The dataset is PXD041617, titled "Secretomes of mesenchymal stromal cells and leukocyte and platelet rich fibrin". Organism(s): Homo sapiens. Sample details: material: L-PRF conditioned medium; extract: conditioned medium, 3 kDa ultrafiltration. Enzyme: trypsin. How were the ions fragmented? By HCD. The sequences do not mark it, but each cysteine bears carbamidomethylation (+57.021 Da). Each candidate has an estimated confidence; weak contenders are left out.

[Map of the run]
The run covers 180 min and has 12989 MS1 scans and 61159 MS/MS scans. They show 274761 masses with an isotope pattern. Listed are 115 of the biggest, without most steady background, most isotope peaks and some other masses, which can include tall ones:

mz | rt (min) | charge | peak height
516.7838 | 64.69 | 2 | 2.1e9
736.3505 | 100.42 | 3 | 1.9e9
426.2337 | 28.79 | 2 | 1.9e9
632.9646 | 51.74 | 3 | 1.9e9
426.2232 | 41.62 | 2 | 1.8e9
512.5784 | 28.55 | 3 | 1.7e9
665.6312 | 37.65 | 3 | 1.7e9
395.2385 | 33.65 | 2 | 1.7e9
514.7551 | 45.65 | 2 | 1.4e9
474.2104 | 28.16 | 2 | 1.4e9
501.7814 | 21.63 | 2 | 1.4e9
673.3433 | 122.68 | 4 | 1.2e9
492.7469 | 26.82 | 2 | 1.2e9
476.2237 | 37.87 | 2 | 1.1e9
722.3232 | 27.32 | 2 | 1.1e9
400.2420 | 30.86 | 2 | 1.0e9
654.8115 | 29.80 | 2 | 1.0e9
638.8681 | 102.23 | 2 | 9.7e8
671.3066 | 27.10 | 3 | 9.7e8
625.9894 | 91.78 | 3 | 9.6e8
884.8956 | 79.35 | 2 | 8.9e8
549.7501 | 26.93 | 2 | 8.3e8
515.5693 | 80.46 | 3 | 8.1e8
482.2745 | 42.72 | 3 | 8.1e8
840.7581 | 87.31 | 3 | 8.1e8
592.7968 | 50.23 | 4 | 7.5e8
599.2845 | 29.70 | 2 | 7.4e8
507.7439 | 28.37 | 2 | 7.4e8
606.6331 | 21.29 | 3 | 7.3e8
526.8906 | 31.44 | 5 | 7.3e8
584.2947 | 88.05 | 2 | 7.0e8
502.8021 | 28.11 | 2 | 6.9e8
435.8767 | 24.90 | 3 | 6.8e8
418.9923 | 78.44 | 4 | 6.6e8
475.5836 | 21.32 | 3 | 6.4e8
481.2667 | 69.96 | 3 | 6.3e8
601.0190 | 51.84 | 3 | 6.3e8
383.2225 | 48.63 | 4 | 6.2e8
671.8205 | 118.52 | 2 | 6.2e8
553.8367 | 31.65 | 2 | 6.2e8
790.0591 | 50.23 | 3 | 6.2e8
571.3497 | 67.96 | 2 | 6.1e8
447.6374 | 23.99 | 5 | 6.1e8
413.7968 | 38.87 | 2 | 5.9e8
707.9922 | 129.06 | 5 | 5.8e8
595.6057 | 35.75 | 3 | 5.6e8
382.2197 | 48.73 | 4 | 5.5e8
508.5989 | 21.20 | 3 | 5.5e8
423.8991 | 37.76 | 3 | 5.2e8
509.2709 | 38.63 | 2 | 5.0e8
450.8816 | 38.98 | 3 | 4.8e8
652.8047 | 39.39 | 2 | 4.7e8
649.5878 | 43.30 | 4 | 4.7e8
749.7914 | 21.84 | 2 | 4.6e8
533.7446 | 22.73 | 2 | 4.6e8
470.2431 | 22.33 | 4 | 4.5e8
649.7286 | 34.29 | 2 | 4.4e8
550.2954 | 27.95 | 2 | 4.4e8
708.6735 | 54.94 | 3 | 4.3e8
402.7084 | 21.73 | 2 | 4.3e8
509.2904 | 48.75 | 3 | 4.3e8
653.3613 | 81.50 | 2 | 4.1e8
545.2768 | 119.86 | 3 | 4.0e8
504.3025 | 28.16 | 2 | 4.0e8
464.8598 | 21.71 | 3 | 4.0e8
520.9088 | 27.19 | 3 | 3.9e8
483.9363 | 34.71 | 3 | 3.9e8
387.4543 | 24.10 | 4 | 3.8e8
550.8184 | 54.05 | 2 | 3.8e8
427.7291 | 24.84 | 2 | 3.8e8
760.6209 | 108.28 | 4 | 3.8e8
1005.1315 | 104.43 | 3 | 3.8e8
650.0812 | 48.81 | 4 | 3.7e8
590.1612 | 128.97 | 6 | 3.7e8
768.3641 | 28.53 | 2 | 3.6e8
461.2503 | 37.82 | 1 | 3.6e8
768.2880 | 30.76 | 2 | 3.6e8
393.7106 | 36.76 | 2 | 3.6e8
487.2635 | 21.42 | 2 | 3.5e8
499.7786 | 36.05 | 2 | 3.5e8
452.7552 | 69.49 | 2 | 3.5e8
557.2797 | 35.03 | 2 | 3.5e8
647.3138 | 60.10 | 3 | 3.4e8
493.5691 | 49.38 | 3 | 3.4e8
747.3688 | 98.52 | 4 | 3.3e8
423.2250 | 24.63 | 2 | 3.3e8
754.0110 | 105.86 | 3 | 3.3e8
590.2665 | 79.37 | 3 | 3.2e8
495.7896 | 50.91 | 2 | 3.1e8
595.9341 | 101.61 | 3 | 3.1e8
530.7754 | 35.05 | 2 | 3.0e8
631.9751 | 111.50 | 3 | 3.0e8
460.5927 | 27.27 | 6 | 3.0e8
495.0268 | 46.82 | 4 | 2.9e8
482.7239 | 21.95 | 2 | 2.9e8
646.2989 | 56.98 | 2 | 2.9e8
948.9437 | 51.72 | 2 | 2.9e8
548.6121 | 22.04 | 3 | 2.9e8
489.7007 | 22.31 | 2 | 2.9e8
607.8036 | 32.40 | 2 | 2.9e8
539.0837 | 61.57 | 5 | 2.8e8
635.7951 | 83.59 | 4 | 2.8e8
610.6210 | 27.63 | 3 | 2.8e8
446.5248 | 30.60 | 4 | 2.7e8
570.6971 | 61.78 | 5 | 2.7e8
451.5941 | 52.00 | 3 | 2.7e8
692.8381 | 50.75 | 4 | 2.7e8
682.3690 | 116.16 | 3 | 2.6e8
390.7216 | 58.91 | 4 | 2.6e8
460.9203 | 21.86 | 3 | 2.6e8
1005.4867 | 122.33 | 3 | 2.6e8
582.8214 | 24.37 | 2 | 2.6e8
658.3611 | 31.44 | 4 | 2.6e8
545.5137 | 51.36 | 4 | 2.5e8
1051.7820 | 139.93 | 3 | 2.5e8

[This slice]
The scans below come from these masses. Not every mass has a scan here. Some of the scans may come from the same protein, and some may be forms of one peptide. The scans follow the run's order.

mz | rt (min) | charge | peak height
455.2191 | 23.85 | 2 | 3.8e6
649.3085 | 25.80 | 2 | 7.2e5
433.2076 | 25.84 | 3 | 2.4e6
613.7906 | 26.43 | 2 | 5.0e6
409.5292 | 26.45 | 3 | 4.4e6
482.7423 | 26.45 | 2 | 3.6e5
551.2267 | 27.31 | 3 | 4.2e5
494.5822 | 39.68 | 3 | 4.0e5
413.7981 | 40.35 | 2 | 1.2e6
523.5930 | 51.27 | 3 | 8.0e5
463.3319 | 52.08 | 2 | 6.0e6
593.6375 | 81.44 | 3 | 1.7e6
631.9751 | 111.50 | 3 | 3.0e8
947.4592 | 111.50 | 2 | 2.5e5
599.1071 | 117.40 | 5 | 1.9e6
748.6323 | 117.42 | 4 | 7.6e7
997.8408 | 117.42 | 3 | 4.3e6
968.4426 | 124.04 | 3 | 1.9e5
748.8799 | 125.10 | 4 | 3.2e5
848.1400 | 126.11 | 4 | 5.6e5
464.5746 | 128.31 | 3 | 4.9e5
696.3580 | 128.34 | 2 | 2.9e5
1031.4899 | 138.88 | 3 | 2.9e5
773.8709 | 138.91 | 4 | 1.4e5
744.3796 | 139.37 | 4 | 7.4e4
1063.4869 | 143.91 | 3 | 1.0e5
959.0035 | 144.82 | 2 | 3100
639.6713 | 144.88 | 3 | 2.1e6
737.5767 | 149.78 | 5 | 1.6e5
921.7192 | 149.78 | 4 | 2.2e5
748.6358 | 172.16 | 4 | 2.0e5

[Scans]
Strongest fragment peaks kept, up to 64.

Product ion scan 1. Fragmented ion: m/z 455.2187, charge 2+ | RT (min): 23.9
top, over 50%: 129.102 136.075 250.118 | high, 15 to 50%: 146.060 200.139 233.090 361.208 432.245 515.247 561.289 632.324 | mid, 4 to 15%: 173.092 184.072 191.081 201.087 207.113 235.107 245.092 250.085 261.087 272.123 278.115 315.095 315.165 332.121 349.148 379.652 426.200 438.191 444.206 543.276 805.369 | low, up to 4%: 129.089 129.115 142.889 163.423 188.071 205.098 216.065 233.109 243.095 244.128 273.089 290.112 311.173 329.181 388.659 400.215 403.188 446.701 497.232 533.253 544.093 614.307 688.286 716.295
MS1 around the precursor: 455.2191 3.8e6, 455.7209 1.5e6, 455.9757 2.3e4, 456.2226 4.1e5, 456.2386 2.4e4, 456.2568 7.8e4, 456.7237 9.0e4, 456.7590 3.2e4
ID: NYAEAKDV
Confidence: 99%
Next best: none close
Fragment ions:
ion	m/z
a2	250.118
Imm-Y	136.075
int. AK	200.139
y6	632.324
y4	432.245
y3	361.208
y5	561.289
b2	278.115
y5-H2O	543.276
int. AE	201.087
b3	349.148
b2-NH3	261.087
int. EAKD	444.206
int. AKD	315.165
int. YA-CO	207.113
int. AE-CO	173.092
int. AEA	272.123
int. YA	235.107
b3-NH3	332.121
y6-H2O	614.307
int. KD	244.128
int. EAK-H2O	311.173
y2	233.109
int. EAK	329.181
prec-NH3^2	446.701

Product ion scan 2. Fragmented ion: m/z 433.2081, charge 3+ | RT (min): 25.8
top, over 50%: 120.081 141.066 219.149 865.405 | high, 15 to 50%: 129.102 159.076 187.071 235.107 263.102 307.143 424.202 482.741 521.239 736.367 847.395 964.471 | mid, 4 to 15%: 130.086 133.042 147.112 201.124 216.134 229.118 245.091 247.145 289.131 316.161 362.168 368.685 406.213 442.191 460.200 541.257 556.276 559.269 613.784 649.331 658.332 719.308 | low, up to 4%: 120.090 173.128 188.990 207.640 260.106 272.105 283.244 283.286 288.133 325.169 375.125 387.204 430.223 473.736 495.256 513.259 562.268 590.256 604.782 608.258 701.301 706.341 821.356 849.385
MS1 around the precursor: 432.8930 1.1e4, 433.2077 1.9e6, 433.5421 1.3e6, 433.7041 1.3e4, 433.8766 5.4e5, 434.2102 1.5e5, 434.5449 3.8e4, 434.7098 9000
ID: ADFVESKDVCK
Confidence: 99%
Next best: none close
Fragment ions:
ion	m/z
Imm-F	120.081
y7	865.405
int. FV-CO	219.149
int. DF-CO	235.107
y6	736.367
a2	159.076
y7-H2O^2	424.202
y2	307.143
y1-H2O	129.102
b2	187.071
int. DF	263.102
y8^2	482.741
y4	521.239
y7-H2O	847.395
y8	964.471
y9^2	556.276
y1	147.112
y3	406.213
int. FV	247.145
y1-NH3	130.086
int. VE-CO	201.124
y6^2	368.685
y5	649.331
int. VE	229.118
int. SK	216.134
int. DFV	362.168
int. ESKD	460.200
Imm-C(cam)	133.042
y5-H2O^2	316.161
y10^2	613.784
y2-H2O	289.131
y10-H2O^2	604.782
y5^2	325.169
y8-H2O^2	473.736
int. VC	260.106

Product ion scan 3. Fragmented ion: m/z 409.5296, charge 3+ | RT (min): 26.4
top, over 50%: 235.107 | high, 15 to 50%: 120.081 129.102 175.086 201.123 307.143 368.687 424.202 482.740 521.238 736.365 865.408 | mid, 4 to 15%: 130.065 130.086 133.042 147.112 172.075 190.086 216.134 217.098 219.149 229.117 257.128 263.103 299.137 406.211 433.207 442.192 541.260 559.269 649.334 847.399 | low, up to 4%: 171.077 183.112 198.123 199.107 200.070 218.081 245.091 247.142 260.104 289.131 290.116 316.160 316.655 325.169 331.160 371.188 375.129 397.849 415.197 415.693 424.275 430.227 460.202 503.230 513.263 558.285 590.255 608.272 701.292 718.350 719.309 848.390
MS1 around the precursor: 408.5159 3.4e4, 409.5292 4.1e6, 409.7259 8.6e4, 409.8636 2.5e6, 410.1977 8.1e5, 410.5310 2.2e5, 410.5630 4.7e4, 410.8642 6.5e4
Relative to scan 2, the neutral mass is about 71.04 Da lighter. Shared peaks include that scan's y3, y4, y5, y5^2, y6, y6^2, y7 and y8^2.
ID: DFVESKDVCK
Confidence: 99%
Next best: none close
Fragment ions:
ion	m/z
a2	235.107
Imm-F	120.081
y7-H2O^2	424.202
y6	736.365
y1-H2O	129.102
int. VE-CO	201.123
y4	521.238
y2	307.143
y7	865.408
y8^2	482.740
y6^2	368.687
int. VE	229.117
y1	147.112
y7^2	433.207
y3	406.211
b2	263.103
int. FV-CO	219.149
y5	649.334
int. SK	216.134
y1-NH3	130.086
y7-H2O	847.399
Imm-C(cam)	133.042
int. SKDV	430.227
b2-H2O	245.091
y2-H2O	289.131
int. DVC	375.129
int. ESKD	460.202
y5^2	325.169
y6-H2O	718.350
y5-NH3^2	316.655
y9^3	371.188
int. SK-H2O	198.123
int. FV	247.142
int. SKD	331.160
int. VC	260.104
y2-NH3	290.116
y4-H2O	503.230

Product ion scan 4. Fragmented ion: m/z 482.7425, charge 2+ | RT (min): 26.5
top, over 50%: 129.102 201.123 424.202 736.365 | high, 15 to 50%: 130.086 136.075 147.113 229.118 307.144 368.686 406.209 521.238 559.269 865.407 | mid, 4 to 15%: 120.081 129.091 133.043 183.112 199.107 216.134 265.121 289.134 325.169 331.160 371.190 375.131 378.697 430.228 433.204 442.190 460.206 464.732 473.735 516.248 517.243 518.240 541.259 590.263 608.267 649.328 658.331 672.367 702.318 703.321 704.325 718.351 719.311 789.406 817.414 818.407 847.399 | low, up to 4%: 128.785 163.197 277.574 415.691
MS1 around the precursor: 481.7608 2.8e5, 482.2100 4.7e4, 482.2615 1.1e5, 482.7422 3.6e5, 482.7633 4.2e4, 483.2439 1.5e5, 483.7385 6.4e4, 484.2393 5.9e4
Relative to scan 3, the neutral mass is about 262.10 Da lighter. The two peak together, so the shorter may have broken off the longer in the ion source. Recurring here: that scan's y3, y4, y5, y5^2, y6, y6^2, y7 and y7^2.
ID: VESKDVCK
Confidence: 99%
Next best: none close
Fragment ions:
ion	m/z
y6	736.365
a2	201.123
y1-H2O	129.102
y7-H2O^2	424.202
y4	521.238
y2	307.144
b2	229.118
y7	865.407
y1	147.113
y6^2	368.686
y1-NH3	130.086
y3	406.209
b5	559.269
y7-H2O	847.399
y5	649.328
y7^2	433.204
int. SK	216.134
Imm-C(cam)	133.043
b5-H2O	541.259
int. SKDV	430.228
y6-H2O	718.351
int. DVC	375.131
int. SKD	331.160
int. ESKD	460.206
y2-H2O	289.134
y5^2	325.169
b6	658.331
prec-H2O^2	473.735

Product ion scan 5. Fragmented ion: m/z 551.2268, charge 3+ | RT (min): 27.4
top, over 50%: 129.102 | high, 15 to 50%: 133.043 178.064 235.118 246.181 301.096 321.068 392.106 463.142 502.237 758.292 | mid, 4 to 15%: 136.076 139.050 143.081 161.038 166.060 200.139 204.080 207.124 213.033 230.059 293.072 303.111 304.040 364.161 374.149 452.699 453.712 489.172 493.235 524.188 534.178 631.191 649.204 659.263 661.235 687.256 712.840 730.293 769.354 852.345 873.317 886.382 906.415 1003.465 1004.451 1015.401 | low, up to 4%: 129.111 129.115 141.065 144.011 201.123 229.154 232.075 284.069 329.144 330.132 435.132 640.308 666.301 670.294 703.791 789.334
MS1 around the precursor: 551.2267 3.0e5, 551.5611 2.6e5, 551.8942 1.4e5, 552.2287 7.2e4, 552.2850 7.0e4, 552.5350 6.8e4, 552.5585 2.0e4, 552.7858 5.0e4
ID: CCAAADPHECYAKV
Confidence: 99%
Next best: none close
Fragment ions:
ion	m/z
y8^2	502.237
b3	392.106
int. PHECYA	758.292
a1	133.043
b2	321.068
y2	246.181
b4	463.142
y7^2	453.712
b6	649.204
int. PHECY	687.256
int. PHEC	524.188
Imm-Y	136.076
y6	769.354
y8	1003.465
int. CAA	303.111
y7	906.415
int. PHE	364.161
b6-H2O	631.191
a2	293.072
y8-H2O^2	493.235
b5	534.178
int. CAAA	374.149
y12^2	666.301
y5	640.308
y2-NH3	229.154
int. AAAD	329.144

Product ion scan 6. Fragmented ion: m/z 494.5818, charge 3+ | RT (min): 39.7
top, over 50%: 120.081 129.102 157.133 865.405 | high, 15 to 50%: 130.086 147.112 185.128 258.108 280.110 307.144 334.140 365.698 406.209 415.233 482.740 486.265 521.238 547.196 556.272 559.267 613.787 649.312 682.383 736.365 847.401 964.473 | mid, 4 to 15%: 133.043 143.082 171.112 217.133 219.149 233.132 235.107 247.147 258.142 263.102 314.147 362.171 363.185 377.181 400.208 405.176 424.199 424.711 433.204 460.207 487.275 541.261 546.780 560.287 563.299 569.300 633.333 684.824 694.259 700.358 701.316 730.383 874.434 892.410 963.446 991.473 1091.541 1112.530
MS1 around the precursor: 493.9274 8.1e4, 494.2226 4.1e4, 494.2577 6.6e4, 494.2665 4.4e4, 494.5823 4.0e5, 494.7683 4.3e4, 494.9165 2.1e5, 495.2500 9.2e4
Against scan 2, the neutral mass is about 184.12 Da heavier. The peaks in common include scan 2's y3, y4, y6, y7, y8, y8^2, y9^2 and y10^2.
ID: LAADFVESKDVCK
Confidence: 99%
Next best: none close
Fragment ions:
ion	m/z
Imm-F	120.081
y1-H2O	129.102
y7	865.405
a2	157.133
y6	736.365
y8	964.473
b2	185.128
int. AAD	258.108
y2	307.144
y1	147.112
y11^2	649.312
int. ADF	334.140
y3	406.209
y1-NH3	130.086
y9^2	556.272
y10^2	613.787
y4	521.238
y7-H2O	847.401
y8^2	482.740
int. DF-CO	235.107
y7-H2O^2	424.199
int. AA	143.082
y12^2	684.824
Imm-C(cam)	133.043
int. DF	263.102
y7^2	433.204
int. DFV	362.171
int. AADF	405.176

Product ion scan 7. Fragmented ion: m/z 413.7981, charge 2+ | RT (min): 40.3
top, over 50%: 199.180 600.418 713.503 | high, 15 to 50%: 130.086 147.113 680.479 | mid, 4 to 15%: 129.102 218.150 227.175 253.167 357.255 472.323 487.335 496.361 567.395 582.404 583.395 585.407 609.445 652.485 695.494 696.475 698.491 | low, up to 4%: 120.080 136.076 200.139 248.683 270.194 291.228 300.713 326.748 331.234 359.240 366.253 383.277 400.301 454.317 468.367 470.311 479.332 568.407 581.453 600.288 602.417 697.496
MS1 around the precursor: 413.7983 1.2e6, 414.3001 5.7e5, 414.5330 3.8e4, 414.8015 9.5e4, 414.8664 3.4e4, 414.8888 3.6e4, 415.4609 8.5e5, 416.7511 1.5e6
ID: LLLRLAK
Confidence: 99%
Next best: none close
Fragment ions:
ion	m/z
y5	600.418
y6	713.503
a2	199.180
y1	147.113
y1-NH3	130.086
b6	680.479
y1-H2O	129.102
y5-NH3	583.395
y6^2	357.255
b2	227.175
a6	652.485
b4	496.361
y6-NH3	696.475
y4	487.335
b5	609.445
y2	218.150
a5	581.453
int. LLR	383.277
y3	331.234
int. LR	270.194
a4	468.367
b4^2	248.683
y4-NH3	470.311
y5^2	300.713
b4-NH3	479.332
y2-H2O	200.139

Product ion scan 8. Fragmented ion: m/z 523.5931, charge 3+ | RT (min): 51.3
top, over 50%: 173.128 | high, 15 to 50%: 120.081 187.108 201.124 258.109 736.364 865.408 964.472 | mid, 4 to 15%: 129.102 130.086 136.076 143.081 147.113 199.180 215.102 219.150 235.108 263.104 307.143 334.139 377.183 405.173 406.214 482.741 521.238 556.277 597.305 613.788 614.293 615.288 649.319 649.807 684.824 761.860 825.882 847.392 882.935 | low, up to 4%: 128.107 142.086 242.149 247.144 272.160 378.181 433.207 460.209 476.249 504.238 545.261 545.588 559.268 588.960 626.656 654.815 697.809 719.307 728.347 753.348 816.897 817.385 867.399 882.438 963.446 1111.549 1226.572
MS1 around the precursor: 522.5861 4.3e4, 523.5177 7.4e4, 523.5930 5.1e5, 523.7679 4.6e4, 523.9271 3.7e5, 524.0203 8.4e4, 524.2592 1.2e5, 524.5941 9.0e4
Against scan 6, this peptide measures about 87.03 Da heavier. Shared peaks include that scan's y6, y7, y7^2, y8, y8^2, y9^2, y10^2 and y12^2. Moved by the same mass: that scan's b2 to 272.160 (b3 here).
ID: SLAADFVESKDVCK
Confidence: 99%
Next best: none close
Fragment ions:
ion	m/z
a2	173.128
y7	865.408
b2	201.124
int. DV-CO	187.108
int. AAD	258.109
Imm-F	120.081
y6	736.364
y8	964.472
y1-H2O	129.102
y12^2	684.824
y2	307.143
int. DF-CO	235.108
y9^2	556.277
y1	147.113
int. AA	143.081
y7-H2O	847.392
int. ADF	334.139
y10^2 isotope	614.293
int. DF	263.104
y4	521.238
int. AADF	405.173
y1-NH3	130.086
y8^2	482.741
y3	406.214
y10^2	613.788
int. FV-CO	219.150
int. DV	215.102
y9	1111.549
int. FV	247.144
b3	272.160
y7^2	433.207
y10	1226.572

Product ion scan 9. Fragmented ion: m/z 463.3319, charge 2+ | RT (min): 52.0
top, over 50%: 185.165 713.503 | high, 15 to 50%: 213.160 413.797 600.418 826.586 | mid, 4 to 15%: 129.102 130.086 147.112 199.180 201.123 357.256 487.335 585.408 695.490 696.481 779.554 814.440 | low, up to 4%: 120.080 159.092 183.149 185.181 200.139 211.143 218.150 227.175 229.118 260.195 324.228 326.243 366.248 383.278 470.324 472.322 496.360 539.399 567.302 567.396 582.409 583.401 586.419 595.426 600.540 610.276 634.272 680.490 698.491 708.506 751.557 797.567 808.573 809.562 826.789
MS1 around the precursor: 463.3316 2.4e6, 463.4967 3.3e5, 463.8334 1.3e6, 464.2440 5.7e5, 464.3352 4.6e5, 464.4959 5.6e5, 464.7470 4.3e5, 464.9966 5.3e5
Against scan 7, the neutral mass is about 99.07 Da heavier. The peaks in common include that scan's y1, y2, y4, y5, y6 and y6^2. Shifted by that mass: scan 7's b2 to 326.243 (b3 here), b4 to 595.426 (b5 here), b5 to 708.506 (b6 here), b6 to 779.554 (b7 here).
ID: VLLLRLAK
Confidence: 99%
Next best: none close
Fragment ions:
ion	m/z
y6	713.503
a2	185.165
y7	826.586
y5	600.418
b2	213.160
y7^2	413.797
y1	147.112
y1-NH3	130.086
y2-NH3	201.123
y1-H2O	129.102
y6^2	357.256
y6-NH3	696.481
int. LL-CO	199.180
y4	487.335
b7	779.554
b5	595.426
a7	751.557
y2	218.150
int. LLR	383.278
b6	708.506
y7-NH3	809.562
int. LL	227.175
int. LLLR	496.360
b3	326.243
y2-H2O	200.139

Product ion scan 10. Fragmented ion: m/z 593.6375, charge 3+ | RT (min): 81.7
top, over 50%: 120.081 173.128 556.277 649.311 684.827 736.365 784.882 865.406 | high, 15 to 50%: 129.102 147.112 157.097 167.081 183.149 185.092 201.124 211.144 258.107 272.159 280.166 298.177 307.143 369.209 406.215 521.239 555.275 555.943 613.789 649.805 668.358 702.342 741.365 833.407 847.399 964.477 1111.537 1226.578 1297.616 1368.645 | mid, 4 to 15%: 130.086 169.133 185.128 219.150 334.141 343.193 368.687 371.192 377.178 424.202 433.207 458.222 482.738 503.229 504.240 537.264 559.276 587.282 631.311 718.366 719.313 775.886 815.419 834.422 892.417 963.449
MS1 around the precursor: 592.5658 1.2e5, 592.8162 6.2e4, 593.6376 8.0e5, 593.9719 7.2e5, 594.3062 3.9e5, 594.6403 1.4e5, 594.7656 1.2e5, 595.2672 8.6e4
Against scan 8, this peptide measures about 210.13 Da heavier. Recurring here: scan 8's y7^2, y8, y8^2, y9, y9^2, y10, y10^2 and y12^2.
ID: LPSLAADFVESKDVCK
Confidence: 99%
Next best: none close
Fragment ions:
ion	m/z
y7	865.406
y9^2	556.277
y14^2	784.882
y12^2	684.827
Imm-F	120.081
y11^2	649.311
int. SL-CO	173.128
y6	736.365
y15^3	555.943
y8	964.477
y2	307.143
int. SL	201.124
int. PS	185.092
y10	1226.578
a2	183.149
y13^2	741.365
int. PS-CO	157.097
int. PSLAAD	555.275
y4	521.239
b3-H2O	280.166
b3	298.177
int. SLA	272.159
y9	1111.537
y3	406.215
y11	1297.616
b2	211.144
y1-H2O	129.102
y1	147.112
b7	668.358
y12	1368.645
y7-H2O	847.399
int. PS-H2O	167.081
y15^2	833.407
y10^2	613.789
int. AAD	258.107
y6^2	368.687
y7-H2O^2	424.202
y5-H2O	631.311
b8	815.419
int. LAAD	371.192
int. ADF	334.141
y8^2	482.738
y7^2	433.207
y1-NH3	130.086
int. LA	185.128
y14-H2O^2	775.886
y4-H2O	503.229
y6-H2O	718.366

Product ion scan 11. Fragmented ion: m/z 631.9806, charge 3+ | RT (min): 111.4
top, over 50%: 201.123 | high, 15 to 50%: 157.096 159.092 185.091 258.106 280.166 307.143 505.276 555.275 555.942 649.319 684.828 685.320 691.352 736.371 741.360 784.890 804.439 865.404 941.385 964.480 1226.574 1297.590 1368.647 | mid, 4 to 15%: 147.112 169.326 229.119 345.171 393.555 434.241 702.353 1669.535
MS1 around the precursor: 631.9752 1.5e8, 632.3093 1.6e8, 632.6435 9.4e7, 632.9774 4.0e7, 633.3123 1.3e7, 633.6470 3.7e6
Relative to scan 10, this peptide measures about 115.03 Da heavier. The peaks in common include scan 10's y10, y11, y11^2, y12, y12^2, y13^2, y14^2 and y15^3.
ID: DLPSLAADFVESKDVCK
Confidence: 99%
Next best: none close
Fragment ions:
ion	m/z
a2	201.123
y14^2	784.890
y7	865.404
int. PS	185.091
y15^3	555.942
int. PSLAAD	555.275
y12^2	684.828
y8	964.480
y6	736.371
y10	1226.574
y2	307.143
int. PS-CO	157.096
y13^2	741.360
y11^2	649.319
y11	1297.590
int. AAD	258.106
y12	1368.647
b2	229.119
y1	147.112

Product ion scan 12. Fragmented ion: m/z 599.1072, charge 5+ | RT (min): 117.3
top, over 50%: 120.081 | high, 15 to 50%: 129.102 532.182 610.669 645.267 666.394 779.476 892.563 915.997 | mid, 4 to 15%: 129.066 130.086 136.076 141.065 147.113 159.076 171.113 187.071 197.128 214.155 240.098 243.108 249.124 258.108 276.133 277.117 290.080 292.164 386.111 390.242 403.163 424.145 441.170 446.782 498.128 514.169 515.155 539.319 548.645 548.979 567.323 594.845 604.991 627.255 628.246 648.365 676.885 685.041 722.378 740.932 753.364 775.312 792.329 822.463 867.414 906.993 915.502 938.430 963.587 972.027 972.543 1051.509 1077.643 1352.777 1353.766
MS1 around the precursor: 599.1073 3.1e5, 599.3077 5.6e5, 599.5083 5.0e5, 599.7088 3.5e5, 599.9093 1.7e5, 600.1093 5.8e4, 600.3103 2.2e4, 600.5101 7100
ID: QNCELFEQLGEYKFQNALLVRYTK
Confidence: 99%
Next best: none close
Fragment ions:
ion	m/z
Imm-F	120.081
y6	779.476
b5	645.267
y15^3	610.669
y5	666.394
b4	532.182
y7	892.563
y1-H2O	129.102
y15^2 isotope	915.997
y16^3	648.365
y11^2	676.885
b6	792.329
y12^2	740.932
b4-NH3	515.155
y13^2	822.463
y15^2	915.502
Imm-Y	136.076
b5-NH3	628.246
int. EQ-H2O	240.098
int. FE	277.117
b5-H2O	627.255
y9	1077.643
int. GE	187.071
y4	567.323
y13^3 isotope	548.979
int. EQ	258.108
y8	963.587
b4-H2O	514.169
int. GE-CO	159.076
y1	147.113
b3-NH3	386.111
int. FE-CO	249.124
int. YK	292.164
b2	243.108
y13^3	548.645
y9^2	539.319
y16^2	972.027
y10-NH3^2	594.845
y1-NH3	130.086
b6-NH3	775.312
int. CE	290.080
y6^2	390.242
y7^2	446.782
int. CEL	403.163
int. LG	171.113
y15-NH3^2	906.993
y11	1352.777
int. FQ	276.133

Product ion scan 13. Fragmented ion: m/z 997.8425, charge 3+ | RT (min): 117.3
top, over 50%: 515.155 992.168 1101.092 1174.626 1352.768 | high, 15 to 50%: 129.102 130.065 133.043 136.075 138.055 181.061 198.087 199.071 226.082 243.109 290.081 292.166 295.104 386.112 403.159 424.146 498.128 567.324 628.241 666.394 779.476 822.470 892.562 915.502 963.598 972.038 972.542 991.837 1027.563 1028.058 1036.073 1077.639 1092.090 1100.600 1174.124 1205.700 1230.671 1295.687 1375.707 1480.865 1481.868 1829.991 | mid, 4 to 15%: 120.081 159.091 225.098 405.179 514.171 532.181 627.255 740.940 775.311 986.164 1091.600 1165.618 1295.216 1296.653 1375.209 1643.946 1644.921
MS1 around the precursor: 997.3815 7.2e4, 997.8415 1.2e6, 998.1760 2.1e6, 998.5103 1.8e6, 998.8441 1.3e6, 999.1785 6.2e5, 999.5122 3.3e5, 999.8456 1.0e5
Same neutral mass as scan 12, at another charge and at about the same time. Recurring here: scan 12's y7, y8, y9, y11, y12^2, y13^2, y15^2 and y16^2.
ID: QNCELFEQLGEYKFQNALLVRYTK
Confidence: 99%
Next best: none close
Fragment ions:
ion	m/z
y19^2 isotope	1174.626
b4-NH3	515.155
y18^2 isotope	1101.092
prec-NH3^3	992.168
y11	1352.768
b3-NH3	386.112
y19^2	1174.124
y1-H2O	129.102
y9	1077.639
b5-NH3	628.241
y10	1205.700
b2	243.109
y18^2	1100.600
y17-NH3^2 isotope	1028.058
y15^2	915.502
y16^2 isotope	972.542
y6	779.476
y22^2 isotope	1375.707
y4	567.324
b2-NH3	226.082
y17-NH3^2	1027.563
y20^2	1230.671
y7	892.562
int. CE	290.081
y5	666.394
y16^2	972.038
y8	963.598
y18-NH3^2	1092.090
y13^2	822.470
y17^2	1036.073
Imm-C(cam)	133.043
y12 isotope	1481.868
y12	1480.865
Imm-Y	136.075
prec-H2O^3	991.837
int. YK	292.166
y15	1829.991
y13	1643.946
b2-H2O	225.098
y18-H2O^2	1091.600
y19-NH3^2	1165.618
b4-H2O	514.171
int. FEQ	405.179
b6-NH3	775.311
y22^2	1375.209
b5-H2O	627.255
Imm-F	120.081
b4	532.181
y12^2	740.940

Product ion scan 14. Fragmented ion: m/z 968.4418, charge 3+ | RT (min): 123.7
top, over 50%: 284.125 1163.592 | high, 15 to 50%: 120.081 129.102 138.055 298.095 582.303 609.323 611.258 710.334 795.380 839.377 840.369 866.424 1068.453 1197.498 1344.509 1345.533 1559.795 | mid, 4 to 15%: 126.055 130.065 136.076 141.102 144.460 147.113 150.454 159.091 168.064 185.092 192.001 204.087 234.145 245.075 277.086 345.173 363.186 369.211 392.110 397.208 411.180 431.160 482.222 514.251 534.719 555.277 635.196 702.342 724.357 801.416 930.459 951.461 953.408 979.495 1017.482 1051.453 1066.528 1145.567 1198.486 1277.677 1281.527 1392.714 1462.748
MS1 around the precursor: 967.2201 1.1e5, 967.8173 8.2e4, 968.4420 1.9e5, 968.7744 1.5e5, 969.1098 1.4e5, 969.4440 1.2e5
ID: HCIAEVENDEM(ox)PADLPSLAADFVESK
Confidence: 99%
Next best: none close
Fragment ions:
ion	m/z
y11	1163.592
int. PAD	284.125
b6	710.334
b11	1344.509
b5	611.258
Imm-F	120.081
b7	839.377
b10	1197.498
y8	866.424
y1-H2O	129.102
y5	609.323
y11^2	582.303
b2	298.095
y15	1559.795
b9	1068.453
y7	795.380
y10	1066.528
y1	147.113
int. PSLAAD	555.277
int. PADL	397.208
b9^2	534.719
b3	411.180
y9	979.495
int. PSLA	369.211
int. DEM(ox)	392.110
y2	234.145
int. EM(ox)	277.086
int. M(ox)PAD	431.160
b8	953.408
int. PS	185.092
b4	482.222
y3	363.186
y14	1462.748
y3-H2O	345.173
y11-H2O	1145.567
y6	724.357
int. DE	245.075

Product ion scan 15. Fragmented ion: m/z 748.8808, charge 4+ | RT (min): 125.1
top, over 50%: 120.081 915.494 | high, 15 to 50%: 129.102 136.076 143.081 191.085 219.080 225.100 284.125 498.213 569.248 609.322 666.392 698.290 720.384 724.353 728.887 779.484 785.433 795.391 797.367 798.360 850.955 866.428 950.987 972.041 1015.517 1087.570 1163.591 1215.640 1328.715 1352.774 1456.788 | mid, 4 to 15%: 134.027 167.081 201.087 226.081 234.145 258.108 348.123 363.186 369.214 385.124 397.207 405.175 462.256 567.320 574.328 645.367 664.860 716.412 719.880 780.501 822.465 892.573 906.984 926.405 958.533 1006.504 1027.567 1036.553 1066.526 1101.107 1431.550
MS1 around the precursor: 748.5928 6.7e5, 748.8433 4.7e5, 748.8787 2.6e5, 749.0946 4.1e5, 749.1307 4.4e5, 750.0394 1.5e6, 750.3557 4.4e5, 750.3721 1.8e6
ID: QNCELFEQLGEYKFQNALLVRYTK picked at isotope +1
Confidence: 60%
Next best: QNCELFEQ(deam)LGEYKFQNALLVRYTK 30%; other 10%
Fragment ions under the best match:
ion	m/z
Imm-F	120.081
y15^2	915.494
y1-H2O	129.102
y6	779.484
y16^2	972.041
Imm-Y	136.076
y5	666.392
b2-H2O	225.100
y11	1352.774
y7	892.573
y17-NH3^2	1027.567
b2-NH3	226.081
b3-H2O	385.124
y4	567.320
int. FEQ	405.175
y13^2	822.465
y15-NH3^2	906.984

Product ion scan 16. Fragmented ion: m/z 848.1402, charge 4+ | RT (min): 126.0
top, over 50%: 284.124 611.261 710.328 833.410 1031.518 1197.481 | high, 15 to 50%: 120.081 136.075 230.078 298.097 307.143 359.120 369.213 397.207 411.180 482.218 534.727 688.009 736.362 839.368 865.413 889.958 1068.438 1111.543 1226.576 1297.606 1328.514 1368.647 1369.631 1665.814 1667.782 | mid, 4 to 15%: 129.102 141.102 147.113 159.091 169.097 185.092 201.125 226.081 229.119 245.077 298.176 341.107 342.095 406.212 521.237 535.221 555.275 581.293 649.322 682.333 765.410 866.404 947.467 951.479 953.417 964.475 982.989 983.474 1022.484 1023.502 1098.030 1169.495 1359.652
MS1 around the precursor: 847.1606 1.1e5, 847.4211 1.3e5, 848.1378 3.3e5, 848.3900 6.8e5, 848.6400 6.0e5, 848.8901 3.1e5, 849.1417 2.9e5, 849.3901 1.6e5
Relative to scan 11, the neutral mass is about 1495.61 Da heavier. Shared peaks include scan 11's y1, y2, y6, y7, y8, y10, y11 and y12.
ID: HCIAEVENDEMPADLPSLAADFVESKDVCK
Confidence: 99%
Next best: none close
Fragment ions:
ion	m/z
int. PAD	284.124
y15^2	833.410
y19^2	1031.518
b6	710.328
b5	611.261
b10	1197.481
int. PSLA	369.213
y15	1665.814
b7	839.368
int. PADL	397.207
b9	1068.438
Imm-F	120.081
y12	1368.647
b4	482.218
b11	1328.514
y19^3	688.009
y7	865.413
int. END	359.120
y11	1297.606
y6	736.362
y2	307.143
y10	1226.576
y9	1111.543
b9^2	534.727
b3	411.180
b2	298.097
y16^2	889.958
int. ND	230.078
int. END-H2O	341.107
int. DE	245.077
int. PA	169.097
y1-H2O	129.102
y8	964.475
int. PA-CO	141.102
y17^2	947.467
b8	953.417
int. PSLAAD	555.275
a6	682.333
y4	521.237
y3	406.212
y18^2	982.989
a10	1169.495
y1	147.113
int. EV	229.119
int. PS	185.092
int. PADLPS	581.293
int. LPS	298.176
int. SL	201.125

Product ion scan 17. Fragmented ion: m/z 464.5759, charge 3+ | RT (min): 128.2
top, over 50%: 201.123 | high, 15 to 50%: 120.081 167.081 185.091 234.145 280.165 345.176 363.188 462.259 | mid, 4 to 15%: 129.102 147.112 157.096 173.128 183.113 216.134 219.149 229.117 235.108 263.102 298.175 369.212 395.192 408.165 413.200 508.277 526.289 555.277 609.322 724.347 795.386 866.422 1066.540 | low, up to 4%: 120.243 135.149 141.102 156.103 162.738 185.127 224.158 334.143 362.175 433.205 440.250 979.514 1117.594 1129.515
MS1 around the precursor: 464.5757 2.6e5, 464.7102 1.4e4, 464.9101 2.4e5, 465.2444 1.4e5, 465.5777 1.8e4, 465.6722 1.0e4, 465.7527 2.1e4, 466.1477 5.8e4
Relative to scan 11, this peptide measures about 502.21 Da lighter. The peaks in common include that scan's b2 and y1. Moved by the same mass: that scan's y7 to 363.188 (y3 here), y8 to 462.259 (y4 here), y10 to 724.347 (y6 here), y11 to 795.386 (y7 here), y12 to 866.422 (y8 here).
ID: DLPSLAADFVESK
Confidence: 99%
Next best: none close
Fragment ions:
ion	m/z
a2	201.123
Imm-F	120.081
y3-H2O	345.176
y3	363.188
y2	234.145
y4	462.259
int. PS-H2O	167.081
int. PS	185.091
y5	609.322
int. PSLA	369.212
y7	795.386
int. PS-CO	157.096
y6	724.347
b2	229.117
int. PSLAAD	555.277
y8	866.422
a3	298.175
y10	1066.540
y1-H2O	129.102
y1	147.112
int. DF	263.102
b4-H2O	395.192
b5-H2O	508.277
b4	413.200
int. DF-CO	235.108
y2-H2O	216.134
b5	526.289
y9	979.514
int. ADFV	433.205
int. PSLAA	440.250
int. LA	185.127

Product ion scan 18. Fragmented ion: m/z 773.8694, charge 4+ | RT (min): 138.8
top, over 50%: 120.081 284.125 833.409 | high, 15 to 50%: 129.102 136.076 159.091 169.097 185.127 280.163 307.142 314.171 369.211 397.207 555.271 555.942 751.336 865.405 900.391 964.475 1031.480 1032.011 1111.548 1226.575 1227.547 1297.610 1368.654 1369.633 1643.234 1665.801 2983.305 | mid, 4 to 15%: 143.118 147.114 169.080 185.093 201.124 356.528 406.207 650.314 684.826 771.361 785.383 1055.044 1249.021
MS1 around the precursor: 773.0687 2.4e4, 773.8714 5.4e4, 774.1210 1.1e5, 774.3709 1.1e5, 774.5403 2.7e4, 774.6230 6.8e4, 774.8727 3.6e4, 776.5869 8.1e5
Against scan 16, this peptide measures about 297.08 Da lighter. Shared peaks include that scan's y7, y8, y9, y10, y11, y12, y15 and y15^2. Shifted by that mass: that scan's b5 to 314.171 (b3 here), b9 to 771.361 (b7 here), b10 to 900.391 (b8 here).
ID: IAEVENDEMPADLPSLAADFVESKDVCK
Confidence: 99%
Next best: none close
Fragment ions:
ion	m/z
int. PAD	284.125
y15^2	833.409
Imm-F	120.081
int. PSLA	369.211
y1-H2O	129.102
y10	1226.575
y11	1297.610
b8	900.391
y7	865.405
int. PADL	397.207
y15^3	555.942
y9	1111.548
y8	964.475
prec^3	1031.480
b2	185.127
y2	307.142
y15	1665.801
y12	1368.654
b3	314.171
int. PA	169.097
y1	147.114
b7	771.361
int. SL	201.124
y12^2	684.826
int. PS	185.093
y3	406.207

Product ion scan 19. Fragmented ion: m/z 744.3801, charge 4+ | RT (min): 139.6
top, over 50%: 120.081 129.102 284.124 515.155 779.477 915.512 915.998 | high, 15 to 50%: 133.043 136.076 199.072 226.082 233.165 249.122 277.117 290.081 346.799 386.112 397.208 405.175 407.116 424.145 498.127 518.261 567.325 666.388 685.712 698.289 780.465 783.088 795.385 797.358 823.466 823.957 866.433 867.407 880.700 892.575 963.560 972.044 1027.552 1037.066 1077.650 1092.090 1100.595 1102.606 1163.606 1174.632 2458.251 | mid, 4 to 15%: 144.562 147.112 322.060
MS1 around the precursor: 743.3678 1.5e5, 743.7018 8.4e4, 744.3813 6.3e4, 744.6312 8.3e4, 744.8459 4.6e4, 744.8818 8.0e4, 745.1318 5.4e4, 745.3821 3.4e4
Against scan 12, this peptide measures about 17.01 Da lighter. Shared peaks include that scan's y1, y4, y5, y6, y7, y9, y15^2 and y16^2.
ID: (pyro)-QNCELFEQLGEYKFQNALLVRYTK
Confidence: 99%
Next best: none close
Fragment ions:
ion	m/z
Imm-F	120.081
y1-H2O	129.102
y15^2	915.512
y6	779.477
b4	515.155
b3	386.112
y16^2	972.044
Imm-Y	136.076
int. FEQ	405.175
y17-NH3^2	1027.552
b4-NH3	498.127
b2	226.082
y7	892.575
Imm-C(cam)	133.043
int. FE	277.117
int. CE	290.081
y18-NH3^2	1092.090
y4	567.325
y18^2	1100.595
y19^3	783.088
y9	1077.650
int. FE-CO	249.122
int. LFEQ	518.261
y5	666.388
y1	147.112

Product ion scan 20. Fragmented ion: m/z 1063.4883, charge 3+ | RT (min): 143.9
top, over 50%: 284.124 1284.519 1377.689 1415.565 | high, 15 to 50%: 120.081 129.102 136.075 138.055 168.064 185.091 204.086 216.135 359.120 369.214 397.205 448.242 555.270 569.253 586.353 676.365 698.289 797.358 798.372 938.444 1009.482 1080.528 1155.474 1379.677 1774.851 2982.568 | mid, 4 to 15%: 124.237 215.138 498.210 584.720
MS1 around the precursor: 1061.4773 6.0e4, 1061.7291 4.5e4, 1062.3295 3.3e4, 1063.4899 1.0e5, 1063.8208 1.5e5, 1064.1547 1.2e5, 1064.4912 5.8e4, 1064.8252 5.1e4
ID: SHCIAEVENDEMPADLPSLAADFVESKDV
Confidence: 90%
Next best: none close
Fragment ions:
ion	m/z
int. PAD	284.124
y13	1377.689
b12	1415.565
b11	1284.519
b7	797.358
Imm-F	120.081
b6	698.289
y4	448.242
int. SK	216.135
y9	1009.482
b5	569.253
y10	1080.528
b10	1155.474
int. PSLA	369.214
int. END	359.120
int. PADL	397.205
y8	938.444
int. PS	185.091
b4	498.210

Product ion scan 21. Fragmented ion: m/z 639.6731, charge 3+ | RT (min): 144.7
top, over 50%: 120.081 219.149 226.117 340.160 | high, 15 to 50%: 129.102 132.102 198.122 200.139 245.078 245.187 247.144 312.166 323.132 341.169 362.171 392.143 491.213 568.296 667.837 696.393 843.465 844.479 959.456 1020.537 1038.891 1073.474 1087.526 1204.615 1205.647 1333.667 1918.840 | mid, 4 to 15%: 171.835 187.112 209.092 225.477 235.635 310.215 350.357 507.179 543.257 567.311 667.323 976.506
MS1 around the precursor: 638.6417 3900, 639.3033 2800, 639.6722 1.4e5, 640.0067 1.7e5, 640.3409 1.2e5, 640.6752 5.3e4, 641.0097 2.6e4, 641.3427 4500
ID: VFDEFKPLVEEPQNLI
Confidence: 99%
Next best: none close
Fragment ions:
ion	m/z
Imm-F	120.081
int. PQN	340.160
a2	219.149
y1	132.102
b11	1333.667
int. FDE	392.143
b2	247.144
int. PLVEE	568.296
y2	245.187
b3	362.171
b4	491.213
b10	1204.615
b8	976.506
y5-NH3	567.311

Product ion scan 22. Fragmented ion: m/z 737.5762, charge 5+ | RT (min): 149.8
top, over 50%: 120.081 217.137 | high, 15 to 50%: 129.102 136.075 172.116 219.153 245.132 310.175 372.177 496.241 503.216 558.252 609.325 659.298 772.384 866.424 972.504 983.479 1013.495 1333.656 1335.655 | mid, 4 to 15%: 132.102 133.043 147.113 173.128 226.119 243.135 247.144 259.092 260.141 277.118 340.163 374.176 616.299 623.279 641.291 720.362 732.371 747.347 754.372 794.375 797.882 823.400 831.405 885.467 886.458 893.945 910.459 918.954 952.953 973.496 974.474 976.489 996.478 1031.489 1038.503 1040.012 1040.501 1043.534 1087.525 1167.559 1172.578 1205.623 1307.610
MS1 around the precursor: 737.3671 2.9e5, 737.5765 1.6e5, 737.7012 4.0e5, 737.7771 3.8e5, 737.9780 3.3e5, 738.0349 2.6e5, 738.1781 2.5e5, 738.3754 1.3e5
ID: VFDEFKPLVEEPQNLIKQNCELFEQLGEYK
Confidence: 90%
Next best: none close
Fragment ions:
ion	m/z
Imm-F	120.081
y1-H2O	129.102
y7	866.424
y8	1013.495
y4	496.241
a2	219.153
y5	609.325
b11	1333.656
y2	310.175
Imm-Y	136.075
y6-NH3	720.362
b2	247.144
y24^3	973.496
y8-NH3	996.478
y1	147.113
int. PQN	340.163
Imm-C(cam)	133.043

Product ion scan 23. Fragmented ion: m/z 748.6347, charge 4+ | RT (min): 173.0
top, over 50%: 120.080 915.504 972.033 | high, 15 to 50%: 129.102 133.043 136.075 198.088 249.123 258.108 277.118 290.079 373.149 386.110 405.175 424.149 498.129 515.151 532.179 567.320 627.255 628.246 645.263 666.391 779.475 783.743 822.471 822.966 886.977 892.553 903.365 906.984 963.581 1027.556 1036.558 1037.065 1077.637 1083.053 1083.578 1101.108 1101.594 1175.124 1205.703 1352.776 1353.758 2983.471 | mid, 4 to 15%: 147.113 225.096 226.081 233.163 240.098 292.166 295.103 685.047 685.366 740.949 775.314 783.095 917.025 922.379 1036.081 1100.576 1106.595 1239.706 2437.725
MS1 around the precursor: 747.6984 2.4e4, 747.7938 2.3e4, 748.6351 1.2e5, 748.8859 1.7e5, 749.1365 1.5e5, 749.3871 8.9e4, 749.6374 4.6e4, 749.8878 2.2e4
Same neutral mass as scan 13, at another charge, but 56 min later. Recurring here: that scan's y10, y11, y12^2, y13^2, y15^2, y16^2, y17^2 and y18^2.
ID: QNCELFEQLGEYKFQNALLVRYTK
Confidence: 99%
Next best: none close
Fragment ions:
ion	m/z
Imm-F	120.080
y15^2	915.504
y16^2	972.033
y6	779.475
y7	892.553
y1-H2O	129.102
y5	666.391
b4-NH3	515.151
y9	1077.637
Imm-Y	136.075
b3-NH3	386.110
y13^2 isotope	822.966
b5-H2O	627.255
int. FE	277.118
Imm-C(cam)	133.043
int. FEQ	405.175
y11	1352.776
int. CE	290.079
y10	1205.703
b5	645.263
y17-NH3^2	1027.556
int. FE-CO	249.123
b7-H2O	903.365
y13^2	822.471
b5-NH3	628.246
y15-NH3^2	906.984
y8	963.581
b4	532.179
y14^2	886.977
int. EQ	258.108
y4	567.320
y12^2	740.949
y18^2	1100.576
int. YK	292.166
int. EQ-H2O	240.098
y17^2	1036.081
b6-NH3	775.314
y1	147.113
b2-H2O	225.096
b2-NH3	226.081
y19^3	783.095

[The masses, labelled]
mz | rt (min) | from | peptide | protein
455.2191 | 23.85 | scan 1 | NYAEAKDV | ALB
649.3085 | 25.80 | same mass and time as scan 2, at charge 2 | ADFVESKDVCK | ALB
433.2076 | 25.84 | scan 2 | ADFVESKDVCK | ALB
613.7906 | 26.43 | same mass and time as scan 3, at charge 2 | DFVESKDVCK | ALB
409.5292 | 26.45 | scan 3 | DFVESKDVCK | ALB
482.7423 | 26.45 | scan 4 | VESKDVCK | ALB
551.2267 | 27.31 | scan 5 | CCAAADPHECYAKV | ALB
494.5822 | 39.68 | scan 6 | LAADFVESKDVCK | ALB
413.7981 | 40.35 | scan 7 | LLLRLAK | ALB (or a close relative)
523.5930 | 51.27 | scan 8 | SLAADFVESKDVCK | ALB
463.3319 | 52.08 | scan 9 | VLLLRLAK | ALB
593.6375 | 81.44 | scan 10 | LPSLAADFVESKDVCK | ALB
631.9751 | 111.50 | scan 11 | DLPSLAADFVESKDVCK | ALB
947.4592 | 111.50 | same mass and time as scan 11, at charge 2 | DLPSLAADFVESKDVCK | ALB
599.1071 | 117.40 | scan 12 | QNCELFEQLGEYKFQNALLVRYTK | ALB
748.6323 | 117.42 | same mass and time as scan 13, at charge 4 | QNCELFEQLGEYKFQNALLVRYTK | ALB
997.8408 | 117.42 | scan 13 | QNCELFEQLGEYKFQNALLVRYTK | ALB
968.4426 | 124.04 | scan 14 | HCIAEVENDEM(ox)PADLPSLAADFVESK | ALB
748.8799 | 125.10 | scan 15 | QNCELFEQLGEYKFQNALLVRYTK picked at isotope +1 (modification uncertain) | ALB
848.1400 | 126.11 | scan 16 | HCIAEVENDEMPADLPSLAADFVESKDVCK | ALB
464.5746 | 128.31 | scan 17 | DLPSLAADFVESK | ALB
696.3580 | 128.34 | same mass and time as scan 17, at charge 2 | DLPSLAADFVESK | ALB
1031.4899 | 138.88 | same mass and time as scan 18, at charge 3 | IAEVENDEMPADLPSLAADFVESKDVCK | ALB
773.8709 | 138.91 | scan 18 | IAEVENDEMPADLPSLAADFVESKDVCK | ALB
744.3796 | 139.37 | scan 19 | (pyro)-QNCELFEQLGEYKFQNALLVRYTK | ALB
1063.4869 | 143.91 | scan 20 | SHCIAEVENDEMPADLPSLAADFVESKDV | ALB
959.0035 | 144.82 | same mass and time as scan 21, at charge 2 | VFDEFKPLVEEPQNLI | ALB
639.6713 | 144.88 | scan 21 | VFDEFKPLVEEPQNLI | ALB
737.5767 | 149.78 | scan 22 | VFDEFKPLVEEPQNLIKQNCELFEQLGEYK | ALB
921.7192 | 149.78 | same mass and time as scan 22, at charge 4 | VFDEFKPLVEEPQNLIKQNCELFEQLGEYK | ALB
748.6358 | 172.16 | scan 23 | QNCELFEQLGEYKFQNALLVRYTK | ALB

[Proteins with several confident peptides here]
- Scans 1, 2, 3, 4, 5, 6, 7, 8, 9, 10, 11, 12, 13, 14, 15, 16, 17, 18, 19, 20, 21, 22 and 23: 19 peptides of Albumin (ALB, P02768). These scans cover residues 311-349, 368-375 and 384-437 of its 609 residues. 1 of the peptides could also come from a close relative.